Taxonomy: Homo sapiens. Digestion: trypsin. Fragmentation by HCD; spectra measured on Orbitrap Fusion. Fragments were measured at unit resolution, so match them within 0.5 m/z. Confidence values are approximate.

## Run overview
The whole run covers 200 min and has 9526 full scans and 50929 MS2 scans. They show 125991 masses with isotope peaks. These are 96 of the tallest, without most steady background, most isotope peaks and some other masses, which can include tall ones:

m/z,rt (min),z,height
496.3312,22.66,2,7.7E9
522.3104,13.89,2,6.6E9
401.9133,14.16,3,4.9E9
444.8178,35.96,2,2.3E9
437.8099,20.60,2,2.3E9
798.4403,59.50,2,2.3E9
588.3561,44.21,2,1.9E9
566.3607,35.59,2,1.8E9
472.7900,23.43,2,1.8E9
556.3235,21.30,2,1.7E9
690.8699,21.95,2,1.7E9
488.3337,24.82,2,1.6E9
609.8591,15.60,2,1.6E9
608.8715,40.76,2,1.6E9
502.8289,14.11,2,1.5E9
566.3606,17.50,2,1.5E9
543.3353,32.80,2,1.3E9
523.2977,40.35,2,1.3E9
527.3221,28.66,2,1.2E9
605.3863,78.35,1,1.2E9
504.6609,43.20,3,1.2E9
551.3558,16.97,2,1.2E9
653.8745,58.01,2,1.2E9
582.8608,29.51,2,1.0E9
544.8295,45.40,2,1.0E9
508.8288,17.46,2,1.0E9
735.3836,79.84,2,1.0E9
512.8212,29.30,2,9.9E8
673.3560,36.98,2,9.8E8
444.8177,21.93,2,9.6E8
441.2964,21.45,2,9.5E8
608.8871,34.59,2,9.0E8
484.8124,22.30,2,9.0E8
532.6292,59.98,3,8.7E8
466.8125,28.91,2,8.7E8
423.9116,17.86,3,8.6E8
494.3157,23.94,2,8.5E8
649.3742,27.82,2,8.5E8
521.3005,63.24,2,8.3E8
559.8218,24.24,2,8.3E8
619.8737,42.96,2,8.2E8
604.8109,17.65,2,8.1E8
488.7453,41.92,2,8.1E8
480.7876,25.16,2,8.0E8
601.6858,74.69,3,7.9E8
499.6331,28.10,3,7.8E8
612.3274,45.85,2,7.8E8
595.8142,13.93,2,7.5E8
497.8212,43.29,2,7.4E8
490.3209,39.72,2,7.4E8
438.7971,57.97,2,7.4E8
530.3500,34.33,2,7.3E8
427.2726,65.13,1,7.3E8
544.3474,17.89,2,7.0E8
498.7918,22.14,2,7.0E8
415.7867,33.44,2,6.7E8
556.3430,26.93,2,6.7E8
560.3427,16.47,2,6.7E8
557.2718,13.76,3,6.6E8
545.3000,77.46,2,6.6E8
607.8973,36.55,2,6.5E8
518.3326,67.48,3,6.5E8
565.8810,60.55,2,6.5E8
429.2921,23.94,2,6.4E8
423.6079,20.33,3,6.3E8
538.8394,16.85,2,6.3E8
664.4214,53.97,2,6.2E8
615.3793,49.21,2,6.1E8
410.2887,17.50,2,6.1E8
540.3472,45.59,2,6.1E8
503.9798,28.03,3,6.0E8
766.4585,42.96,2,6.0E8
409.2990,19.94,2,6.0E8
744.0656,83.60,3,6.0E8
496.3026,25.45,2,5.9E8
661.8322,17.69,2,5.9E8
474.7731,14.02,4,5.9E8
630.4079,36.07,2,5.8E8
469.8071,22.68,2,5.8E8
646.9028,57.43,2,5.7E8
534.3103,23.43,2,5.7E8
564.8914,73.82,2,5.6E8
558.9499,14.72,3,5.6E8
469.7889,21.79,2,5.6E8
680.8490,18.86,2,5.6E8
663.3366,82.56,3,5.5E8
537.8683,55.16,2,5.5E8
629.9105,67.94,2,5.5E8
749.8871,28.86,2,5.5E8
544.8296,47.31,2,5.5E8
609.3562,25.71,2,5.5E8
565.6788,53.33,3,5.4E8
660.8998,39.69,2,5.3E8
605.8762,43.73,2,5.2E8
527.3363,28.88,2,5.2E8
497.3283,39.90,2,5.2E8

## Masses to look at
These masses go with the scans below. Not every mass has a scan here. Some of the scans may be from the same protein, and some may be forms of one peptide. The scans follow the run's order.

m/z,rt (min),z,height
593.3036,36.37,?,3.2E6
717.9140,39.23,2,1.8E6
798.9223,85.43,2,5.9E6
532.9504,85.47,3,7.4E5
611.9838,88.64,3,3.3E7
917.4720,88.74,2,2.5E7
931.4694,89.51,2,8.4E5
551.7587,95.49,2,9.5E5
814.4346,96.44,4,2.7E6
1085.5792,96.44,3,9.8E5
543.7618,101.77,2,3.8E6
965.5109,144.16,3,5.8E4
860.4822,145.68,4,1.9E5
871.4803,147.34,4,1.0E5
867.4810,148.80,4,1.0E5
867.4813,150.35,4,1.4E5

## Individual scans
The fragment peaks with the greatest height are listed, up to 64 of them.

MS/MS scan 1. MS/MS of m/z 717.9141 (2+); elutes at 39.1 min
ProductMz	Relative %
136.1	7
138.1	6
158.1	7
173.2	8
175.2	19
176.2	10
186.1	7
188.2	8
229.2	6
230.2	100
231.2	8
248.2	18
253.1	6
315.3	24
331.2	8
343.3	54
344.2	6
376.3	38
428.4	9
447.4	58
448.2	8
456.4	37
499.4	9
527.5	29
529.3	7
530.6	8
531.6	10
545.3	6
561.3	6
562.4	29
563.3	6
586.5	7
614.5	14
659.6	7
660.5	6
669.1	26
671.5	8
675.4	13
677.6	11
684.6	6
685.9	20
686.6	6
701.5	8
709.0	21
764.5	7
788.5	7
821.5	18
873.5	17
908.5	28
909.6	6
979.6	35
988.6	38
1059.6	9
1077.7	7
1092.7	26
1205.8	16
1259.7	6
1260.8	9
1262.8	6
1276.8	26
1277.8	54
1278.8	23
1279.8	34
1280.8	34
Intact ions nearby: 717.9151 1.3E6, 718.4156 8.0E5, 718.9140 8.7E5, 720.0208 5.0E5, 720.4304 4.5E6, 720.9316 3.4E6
First choice: [TMT6plex]-LLASGSDDAK[TMT6plex]
How sure: almost certain
Matched peaks: y2 447.4, b1 343.3, b8 988.6, y1 376.3, b2 456.4, y8 979.6, b3 527.5, y3 562.4, y7 908.5, y9 1092.7, a1 315.3, p-H2O(2+) 709.0, y6 821.5, b7 873.5, b4 614.5, y4 677.6, a3 499.4, a2 428.4, b9 1059.6, y2 isotope 448.2, b5 671.5, a4 586.5, y5 764.5, y4-H2O 659.6, y3-NH3 545.3, y3 isotope 563.3, y7 isotope 909.6

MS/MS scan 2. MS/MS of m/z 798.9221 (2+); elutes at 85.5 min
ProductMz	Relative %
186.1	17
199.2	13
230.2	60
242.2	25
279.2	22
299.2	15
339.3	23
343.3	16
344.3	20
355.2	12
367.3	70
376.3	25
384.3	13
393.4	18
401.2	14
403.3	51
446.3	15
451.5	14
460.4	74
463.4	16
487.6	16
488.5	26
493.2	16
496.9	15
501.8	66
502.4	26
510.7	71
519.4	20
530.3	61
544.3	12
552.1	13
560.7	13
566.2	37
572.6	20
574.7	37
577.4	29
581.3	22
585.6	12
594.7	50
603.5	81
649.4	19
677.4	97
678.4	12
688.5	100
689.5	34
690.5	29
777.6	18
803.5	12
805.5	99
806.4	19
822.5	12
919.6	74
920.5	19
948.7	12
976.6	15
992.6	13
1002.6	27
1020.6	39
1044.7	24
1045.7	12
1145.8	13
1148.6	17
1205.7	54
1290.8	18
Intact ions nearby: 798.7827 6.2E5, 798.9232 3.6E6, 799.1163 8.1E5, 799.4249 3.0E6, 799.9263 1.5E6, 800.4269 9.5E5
First choice: [TMT6plex]-HYFQNTQGLIF
How sure: almost certain
Matched peaks: b4 805.5, b3 677.4, b8(2+) 603.5, b5(2+) 460.4, b5 919.6, b1 367.3, b2 530.3, b8 1205.7, b6 1020.6, y5 577.4, b6-H2O 1002.6, a2 502.4, a1 339.3, y2 279.2, b4 isotope 806.4, a3 649.4, y8 920.5, a4 777.6, a9 1290.8, b7 1148.6, a6 992.6

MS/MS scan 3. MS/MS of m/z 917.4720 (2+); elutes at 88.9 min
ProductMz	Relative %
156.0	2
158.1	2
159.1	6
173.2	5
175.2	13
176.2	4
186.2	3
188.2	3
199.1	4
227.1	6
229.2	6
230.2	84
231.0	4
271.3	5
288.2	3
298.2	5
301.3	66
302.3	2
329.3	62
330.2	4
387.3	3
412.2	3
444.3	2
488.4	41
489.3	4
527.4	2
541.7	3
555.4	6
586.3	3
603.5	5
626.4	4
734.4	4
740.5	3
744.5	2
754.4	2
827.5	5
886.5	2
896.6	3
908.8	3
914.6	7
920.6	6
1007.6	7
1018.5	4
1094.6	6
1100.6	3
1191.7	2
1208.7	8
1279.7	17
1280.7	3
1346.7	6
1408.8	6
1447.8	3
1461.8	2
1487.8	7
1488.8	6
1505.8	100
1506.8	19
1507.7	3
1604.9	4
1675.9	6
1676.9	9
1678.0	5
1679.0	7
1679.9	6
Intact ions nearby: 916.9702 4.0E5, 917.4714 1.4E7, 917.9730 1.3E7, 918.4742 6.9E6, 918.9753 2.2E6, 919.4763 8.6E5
First choice: [TMT6plex]-VPEANSSWMDTVIR
How sure: almost certain
Matched peaks: y13 1505.8, a1 301.3, b1 329.3, y4 488.4, y13 isotope 1506.8, y11 1279.7, y1 175.2, y10 1208.7, y13-H2O 1487.8, y8 1007.6, b7 914.6, imm(W) 159.1, b10 1346.7, b3 555.4, y9 1094.6, y12 1408.8, y7 920.6, y5 603.5, b6 827.5, y2-NH3 271.3, y6 734.4, y4 isotope 489.3, b4 626.4, b8 1100.6, b5 740.5, b7-H2O 896.6, y11 isotope 1280.7, b11 1447.8, y3 387.3, y2 288.2, y1-NH3 158.1, y10-NH3 1191.7, a3 527.4

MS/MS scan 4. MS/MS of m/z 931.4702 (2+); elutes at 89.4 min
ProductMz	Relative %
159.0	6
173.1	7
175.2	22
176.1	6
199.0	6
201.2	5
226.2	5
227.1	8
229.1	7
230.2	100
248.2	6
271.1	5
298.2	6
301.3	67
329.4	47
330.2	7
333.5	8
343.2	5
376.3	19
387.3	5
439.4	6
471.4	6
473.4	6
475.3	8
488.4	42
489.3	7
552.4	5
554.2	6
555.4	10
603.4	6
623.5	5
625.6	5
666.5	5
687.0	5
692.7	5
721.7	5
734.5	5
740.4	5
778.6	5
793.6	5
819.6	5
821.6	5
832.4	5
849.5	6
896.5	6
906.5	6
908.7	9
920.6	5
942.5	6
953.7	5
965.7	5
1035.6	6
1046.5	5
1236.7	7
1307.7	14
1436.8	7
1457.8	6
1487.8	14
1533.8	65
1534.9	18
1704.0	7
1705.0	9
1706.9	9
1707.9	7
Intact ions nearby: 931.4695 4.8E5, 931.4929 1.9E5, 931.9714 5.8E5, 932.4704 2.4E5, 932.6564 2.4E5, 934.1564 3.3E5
Relative to scan 3, this peptide measures about 28.00 Da heavier. The peaks in common include scan 3's b3, b5, y1, y3, y4, y5, y6 and y7. Shifted by that mass: scan 3's b7 to 942.5, y8 to 1035.6, y10 to 1236.7, y11 to 1307.7, y12 to 1436.8.
First choice: [TMT6plex]-VPEANSS[Formyl]WMDTVIR
How sure: more likely than not
Also possible: [TMT6plex]-VPEANS[Formyl]SWMDTVIR [less likely]
Too few site-determining ions to place the modification firmly.
Matched peaks (top candidate): a1 301.3, y13 1533.8, b1 329.4, y4 488.4, y1 175.2, y13 isotope 1534.9, y11 1307.7, b3 555.4, y4 isotope 489.3, y12 1436.8, y10 1236.7, y5 603.4, b11-H2O 1457.8, b7 942.5, y8 1035.6, y4-NH3 471.4, imm(W) 159.0, b5 740.4, y7 920.6, y3 387.3, y6 734.5

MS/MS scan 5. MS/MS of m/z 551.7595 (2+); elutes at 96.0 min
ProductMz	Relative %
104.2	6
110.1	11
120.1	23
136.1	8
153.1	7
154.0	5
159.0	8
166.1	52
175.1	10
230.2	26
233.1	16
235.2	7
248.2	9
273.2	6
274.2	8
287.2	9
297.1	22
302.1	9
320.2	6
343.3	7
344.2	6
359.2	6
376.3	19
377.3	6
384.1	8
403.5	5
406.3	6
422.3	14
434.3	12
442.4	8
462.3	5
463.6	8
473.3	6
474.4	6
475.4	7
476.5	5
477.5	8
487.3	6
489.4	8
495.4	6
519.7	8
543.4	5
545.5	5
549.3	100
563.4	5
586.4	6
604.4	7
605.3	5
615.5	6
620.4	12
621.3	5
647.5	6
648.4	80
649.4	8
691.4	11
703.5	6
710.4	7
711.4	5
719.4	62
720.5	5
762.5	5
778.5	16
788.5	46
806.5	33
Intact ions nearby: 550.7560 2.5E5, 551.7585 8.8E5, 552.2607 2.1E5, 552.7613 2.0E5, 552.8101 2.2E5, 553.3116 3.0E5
First choice: [TMT6plex]-GFDVASMM[Oxidation]
How sure: highly likely
Also possible: [TMT6plex]-GFDVASM[Oxidation]M [less likely]
Too few site-determining ions to place the modification firmly.
Matched peaks (top candidate): b3 549.3, b4 648.4, b5 719.4, y1 166.1, b6-H2O 788.5, b6 806.5, imm(F) 120.1, y2 297.1, a6 778.5, b2 434.3, a4 620.4, a5 691.4, b1 287.2, y3 384.1, b4 isotope 649.4, a2 406.3, imm(M) 104.2, b5 isotope 720.5

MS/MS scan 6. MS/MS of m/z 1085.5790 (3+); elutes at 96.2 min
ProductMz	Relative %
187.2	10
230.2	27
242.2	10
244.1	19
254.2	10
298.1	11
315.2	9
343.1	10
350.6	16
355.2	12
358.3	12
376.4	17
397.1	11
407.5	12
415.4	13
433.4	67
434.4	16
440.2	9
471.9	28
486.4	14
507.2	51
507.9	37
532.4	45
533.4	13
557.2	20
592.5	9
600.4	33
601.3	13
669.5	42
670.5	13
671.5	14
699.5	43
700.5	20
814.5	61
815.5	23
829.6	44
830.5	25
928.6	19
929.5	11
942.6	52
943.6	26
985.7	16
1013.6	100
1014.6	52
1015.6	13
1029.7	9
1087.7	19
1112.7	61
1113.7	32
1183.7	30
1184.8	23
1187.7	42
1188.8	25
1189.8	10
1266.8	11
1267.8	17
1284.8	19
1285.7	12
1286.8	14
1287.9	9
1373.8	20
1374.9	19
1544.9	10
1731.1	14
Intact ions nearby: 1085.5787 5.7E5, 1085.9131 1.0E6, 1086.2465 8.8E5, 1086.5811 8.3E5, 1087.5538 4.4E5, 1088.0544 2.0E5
First choice: [TMT6plex]-QQNVDQAVATLQGEGLSVTGTVC[Carbamidomethyl]HVGK[TMT6plex]
How sure: almost certain
Matched peaks: b7 1013.6, y2 433.4, b5 814.5, b8 1112.7, b6 942.6, b7 isotope 1014.6, y3 532.4, y5 829.6, b4 699.5, y4 669.5, y9 1187.7, b3 600.4, b9 1183.7, b6(2+) 471.9, b6 isotope 943.6, y5 isotope 830.5, y9 isotope 1188.8, b9 isotope 1184.8, b5 isotope 815.5, y11 1373.8, b4 isotope 700.5, b10 or b23-H2O(2+) 1284.8, y11 isotope 1374.9, y6 928.6, b10-NH3 1267.8, y1 376.4, y2 isotope 434.4, a4 671.5, y10 1286.8, b2 486.4, b3 isotope 601.3, y3 isotope 533.4, y4 isotope 670.5, y2-H2O or y5(2+) 415.4, b1 358.3, b10-H2O 1266.8, y7 1029.7, y10 isotope 1287.9, b9(2+) 592.5

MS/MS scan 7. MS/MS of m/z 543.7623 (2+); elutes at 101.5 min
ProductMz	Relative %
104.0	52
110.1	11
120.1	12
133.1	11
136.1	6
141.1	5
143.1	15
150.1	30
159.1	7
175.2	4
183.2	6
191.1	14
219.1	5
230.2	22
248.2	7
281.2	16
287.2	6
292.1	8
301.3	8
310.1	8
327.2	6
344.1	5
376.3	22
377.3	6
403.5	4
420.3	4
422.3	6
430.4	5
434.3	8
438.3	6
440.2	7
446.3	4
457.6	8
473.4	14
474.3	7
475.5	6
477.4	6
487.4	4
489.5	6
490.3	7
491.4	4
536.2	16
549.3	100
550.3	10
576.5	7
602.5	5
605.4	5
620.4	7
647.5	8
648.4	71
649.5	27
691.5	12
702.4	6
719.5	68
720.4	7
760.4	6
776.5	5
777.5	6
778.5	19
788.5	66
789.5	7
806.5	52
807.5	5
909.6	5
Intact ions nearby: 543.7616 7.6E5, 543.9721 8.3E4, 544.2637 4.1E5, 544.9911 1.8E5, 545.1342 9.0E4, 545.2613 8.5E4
Relative to scan 5, this peptide measures about 15.99 Da lighter. The peaks in common include scan 5's b1, b2, b3, b4, b5 and b6. Moved by the same mass: that scan's y1 to 150.1, y2 to 281.2.
First choice: [TMT6plex]-GFDVASMM
How sure: almost certain
Matched peaks: b3 549.3, b4 648.4, b5 719.5, b6-H2O 788.5, imm(M) 104.0, b6 806.5, y1 150.1, b4 isotope 649.5, a6 778.5, y2 281.2, a5 691.5, imm(F) 120.1, y1-NH3 133.1, b3 isotope 550.3, b2 434.3, b6-H2O isotope 789.5, b5 isotope 720.4, a4 620.4, b1 287.2, b6 isotope 807.5

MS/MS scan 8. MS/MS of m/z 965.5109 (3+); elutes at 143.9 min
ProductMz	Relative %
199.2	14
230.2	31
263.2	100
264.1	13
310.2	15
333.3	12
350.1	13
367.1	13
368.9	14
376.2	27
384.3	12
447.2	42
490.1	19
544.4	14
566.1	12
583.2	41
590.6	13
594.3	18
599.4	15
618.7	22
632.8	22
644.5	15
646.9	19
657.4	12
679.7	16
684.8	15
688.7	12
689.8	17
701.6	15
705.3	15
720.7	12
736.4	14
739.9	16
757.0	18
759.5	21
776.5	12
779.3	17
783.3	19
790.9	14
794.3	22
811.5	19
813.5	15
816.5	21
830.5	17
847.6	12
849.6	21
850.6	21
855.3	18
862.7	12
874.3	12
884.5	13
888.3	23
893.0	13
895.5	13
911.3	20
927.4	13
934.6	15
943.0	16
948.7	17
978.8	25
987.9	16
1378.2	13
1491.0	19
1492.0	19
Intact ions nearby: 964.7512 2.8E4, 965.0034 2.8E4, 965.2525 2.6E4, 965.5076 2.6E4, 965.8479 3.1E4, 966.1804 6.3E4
First choice: [TMT6plex]-QHAAVLEEGVLNPETTVVAIFPSPM[Oxidation]
How sure: almost certain
Matched peaks: y2 263.2, y4 447.2, b9(2+) 583.2, b7 978.8, b6 849.6, b12 1491.0, b12 isotope 1492.0, b7(2+) 490.1, y5 594.3, b5 736.4, b5(2+) 368.9, y3 350.1

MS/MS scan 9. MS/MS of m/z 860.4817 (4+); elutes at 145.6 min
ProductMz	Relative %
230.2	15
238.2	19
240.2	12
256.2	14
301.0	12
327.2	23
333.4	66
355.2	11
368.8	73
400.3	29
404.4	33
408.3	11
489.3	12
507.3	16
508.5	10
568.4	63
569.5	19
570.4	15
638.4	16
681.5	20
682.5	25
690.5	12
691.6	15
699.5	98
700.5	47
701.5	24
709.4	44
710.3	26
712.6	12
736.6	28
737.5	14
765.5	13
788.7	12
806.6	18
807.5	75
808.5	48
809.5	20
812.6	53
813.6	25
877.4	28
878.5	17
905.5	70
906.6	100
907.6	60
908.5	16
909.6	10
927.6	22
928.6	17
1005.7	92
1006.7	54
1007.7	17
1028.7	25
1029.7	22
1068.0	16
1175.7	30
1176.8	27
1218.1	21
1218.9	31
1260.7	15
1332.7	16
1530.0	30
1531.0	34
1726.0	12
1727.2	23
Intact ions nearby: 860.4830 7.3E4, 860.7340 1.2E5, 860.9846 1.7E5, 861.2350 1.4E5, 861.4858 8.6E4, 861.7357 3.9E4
First choice: [TMT6plex]-VAPAPAAVVPPTGPGMAPVPTGVFTDIPISNIR
How sure: highly likely
Matched peaks: b8 906.6, y6 699.5, b9 1005.7, b7 807.5, b6(2+) 368.8, b5(2+) 333.4, b4 568.4, b8 isotope 907.6, b9 isotope 1006.7, y7 812.6, b7 isotope 808.5, y6 isotope 700.5, y14 isotope 1531.0, b7(2+) 404.4, y14 1530.0, y10 1175.7, b2 400.3, b6 736.6, y10 isotope 1176.8, y9 1028.7, y7 isotope 813.6, y6-NH3 682.5, y8 927.6, y24(2+) 1218.1, y6-H2O 681.5, b4 isotope 569.5, y8 isotope 928.6, b6 isotope 737.5, y14(2+) 765.5, y16 1726.0, y4 489.3

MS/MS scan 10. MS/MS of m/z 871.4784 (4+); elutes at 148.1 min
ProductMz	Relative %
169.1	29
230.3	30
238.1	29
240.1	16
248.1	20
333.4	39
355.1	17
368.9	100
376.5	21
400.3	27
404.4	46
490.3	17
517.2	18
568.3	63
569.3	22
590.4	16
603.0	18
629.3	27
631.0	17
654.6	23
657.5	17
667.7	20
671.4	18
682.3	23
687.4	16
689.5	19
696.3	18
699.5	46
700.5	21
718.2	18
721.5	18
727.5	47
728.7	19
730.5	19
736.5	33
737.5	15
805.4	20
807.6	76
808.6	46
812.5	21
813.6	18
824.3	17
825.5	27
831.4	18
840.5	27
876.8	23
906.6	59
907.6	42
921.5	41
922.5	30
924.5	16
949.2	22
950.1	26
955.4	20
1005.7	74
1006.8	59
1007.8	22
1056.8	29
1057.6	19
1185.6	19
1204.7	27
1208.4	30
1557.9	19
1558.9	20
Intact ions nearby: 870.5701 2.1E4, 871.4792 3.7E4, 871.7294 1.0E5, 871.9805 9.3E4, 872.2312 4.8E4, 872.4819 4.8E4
First choice: [TMT6plex]-VAPAPAAVVPPTGPGM[Oxidation]APVPTGVFTDIPIS[Formyl]NIR
How sure: less likely
Matched peaks: b6(2+) 368.9, b7 807.6, b9 1005.7, b4 568.3, b8 906.6, b9 isotope 1006.8, y6 727.5, b7(2+) 404.4, b7 isotope 808.6, b8 isotope 907.6, b5(2+) 333.4, b6 736.5, y9 1056.8, b2 400.3, y7 840.5, b4 isotope 569.3, y14 isotope 1558.9, y9 isotope 1057.6, y6 isotope 728.7, y10-H2O 1185.6, y14 1557.9, b6 isotope 737.5

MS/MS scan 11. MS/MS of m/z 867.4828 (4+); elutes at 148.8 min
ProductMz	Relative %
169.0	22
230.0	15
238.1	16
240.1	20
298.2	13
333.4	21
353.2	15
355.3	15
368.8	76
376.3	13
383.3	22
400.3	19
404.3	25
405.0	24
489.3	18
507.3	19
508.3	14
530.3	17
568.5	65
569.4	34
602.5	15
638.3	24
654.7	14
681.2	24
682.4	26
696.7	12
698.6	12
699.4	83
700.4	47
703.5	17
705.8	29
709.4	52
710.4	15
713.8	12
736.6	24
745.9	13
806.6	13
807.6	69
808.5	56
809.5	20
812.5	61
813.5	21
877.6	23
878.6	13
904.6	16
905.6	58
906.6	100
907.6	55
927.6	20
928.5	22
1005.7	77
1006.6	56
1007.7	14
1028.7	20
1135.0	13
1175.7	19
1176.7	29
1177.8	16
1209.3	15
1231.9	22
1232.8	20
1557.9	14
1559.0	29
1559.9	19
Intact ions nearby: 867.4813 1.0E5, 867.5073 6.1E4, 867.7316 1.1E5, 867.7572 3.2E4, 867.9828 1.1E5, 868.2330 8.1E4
Against scan 9, the neutral mass is about 28.00 Da heavier. Shared peaks include scan 9's b8, b9, y4, y6, y7, y8, y9 and y10. Moved by the same mass, divided by the ion's charge: scan 9's y14 to 1557.9, y24(2+) to 1231.9.
First choice: [TMT6plex]-VAPAPAAVVPPTGPGMAPVPT[Formyl]GVFTDIPISNIR
How sure: more likely than not
Matched peaks: b8 906.6, y6 699.4, b9 1005.7, b6(2+) 368.8, b7 807.6, b4 568.5, y7 812.5, b9 isotope 1006.6, b8 isotope 907.6, y6 isotope 700.4, y6-NH3 682.4, b7(2+) 404.3, b6 736.6, y16(2+) 877.6, y24(2+) 1231.9, b5(2+) 333.4, y7 isotope 813.5, y8 927.6, y9 1028.7, b2 400.3, y10 1175.7, y4 489.3, y5 602.5, y14 1557.9, y22(2+) 1135.0

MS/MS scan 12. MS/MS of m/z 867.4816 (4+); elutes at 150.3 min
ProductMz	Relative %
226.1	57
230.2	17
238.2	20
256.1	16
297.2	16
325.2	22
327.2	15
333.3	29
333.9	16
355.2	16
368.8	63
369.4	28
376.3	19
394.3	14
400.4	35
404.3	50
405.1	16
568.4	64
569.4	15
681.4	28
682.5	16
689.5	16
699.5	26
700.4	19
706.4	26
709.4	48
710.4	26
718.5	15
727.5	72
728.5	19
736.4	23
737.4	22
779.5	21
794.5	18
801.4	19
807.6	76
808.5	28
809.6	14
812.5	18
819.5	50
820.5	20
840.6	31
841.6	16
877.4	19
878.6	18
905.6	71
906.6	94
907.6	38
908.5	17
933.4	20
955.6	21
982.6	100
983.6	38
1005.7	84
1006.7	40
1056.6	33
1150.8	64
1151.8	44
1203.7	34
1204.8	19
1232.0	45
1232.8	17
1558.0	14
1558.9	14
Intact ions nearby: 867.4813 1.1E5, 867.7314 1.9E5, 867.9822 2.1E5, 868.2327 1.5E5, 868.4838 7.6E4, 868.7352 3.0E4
First choice: [TMT6plex]-VAPAPAAVVPPTGPGMAPVPTGVFTDIPIS[Formyl]NIR
How sure: less likely
Matched peaks: b8 906.6, b9 1005.7, b7 807.6, y6 727.5, b4 568.4, b6(2+) 368.8, b7(2+) 404.3, y24(2+) 1232.0, b9 isotope 1006.7, b8 isotope 907.6, b2 400.4, y10 1203.7, y9 1056.6, y7 840.6, b5(2+) 333.3, b7 isotope 808.5, b6 736.4, y8 955.6, a7 or y14(2+) 779.5, y16(2+) 877.4, y10 isotope 1204.8, y6 isotope 728.5, y7 isotope 841.6, b4 isotope 569.4, b6-H2O 718.5, y14 isotope 1558.9, y14 1558.0

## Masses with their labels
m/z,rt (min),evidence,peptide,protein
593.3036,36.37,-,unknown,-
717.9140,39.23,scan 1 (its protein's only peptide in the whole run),[TMT6plex]-LLASGSDDAK[TMT6plex],COP1 (rests on one peptide)
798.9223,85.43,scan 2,[TMT6plex]-HYFQNTQGLIF,ARF1 (or a close relative)
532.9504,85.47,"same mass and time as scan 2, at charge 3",[TMT6plex]-HYFQNTQGLIF,ARF1 (or a close relative)
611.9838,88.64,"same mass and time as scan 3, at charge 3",[TMT6plex]-VPEANSSWMDTVIR,DLAT
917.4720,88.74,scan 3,[TMT6plex]-VPEANSSWMDTVIR,DLAT
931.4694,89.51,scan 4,[TMT6plex]-VPEANSS[Formyl]WMDTVIR (site uncertain),DLAT
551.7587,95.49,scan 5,[TMT6plex]-GFDVASMM[Oxidation] (site uncertain),DLAT
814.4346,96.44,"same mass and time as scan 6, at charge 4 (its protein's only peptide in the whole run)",[TMT6plex]-QQNVDQAVATLQGEGLSVTGTVC[Carbamidomethyl]HVGK[TMT6plex],DHRS4L2 (or a close relative) (rests on one peptide)
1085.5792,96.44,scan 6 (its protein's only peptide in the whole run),[TMT6plex]-QQNVDQAVATLQGEGLSVTGTVC[Carbamidomethyl]HVGK[TMT6plex],DHRS4L2 (or a close relative) (rests on one peptide)
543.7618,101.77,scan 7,[TMT6plex]-GFDVASMM,DLAT
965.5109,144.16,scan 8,[TMT6plex]-QHAAVLEEGVLNPETTVVAIFPSPM[Oxidation],PAPSS1
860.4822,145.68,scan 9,[TMT6plex]-VAPAPAAVVPPTGPGMAPVPTGVFTDIPISNIR,DLAT
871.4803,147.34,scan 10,[TMT6plex]-VAPAPAAVVPPTGPGM[Oxidation]APVPTGVFTDIPIS[Formyl]NIR (only a guess),"DLAT, if the peptide is right"
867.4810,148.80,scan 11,[TMT6plex]-VAPAPAAVVPPTGPGMAPVPT[Formyl]GVFTDIPISNIR (uncertain),"DLAT, if the peptide is right"
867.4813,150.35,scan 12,[TMT6plex]-VAPAPAAVVPPTGPGMAPVPTGVFTDIPIS[Formyl]NIR (only a guess),"DLAT, if the peptide is right"

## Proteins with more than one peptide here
- Scans 3, 4, 5, 7 and 9: 3 peptides of Dihydrolipoyllysine-residue acetyltransferase component of pyruvate dehydrogenase complex, mitochondrial (DLAT, P10515). These scans cover residues 397-429, 491-504 and 605-612 of its 647 residues. Scans 10, 11 and 12 may belong here too.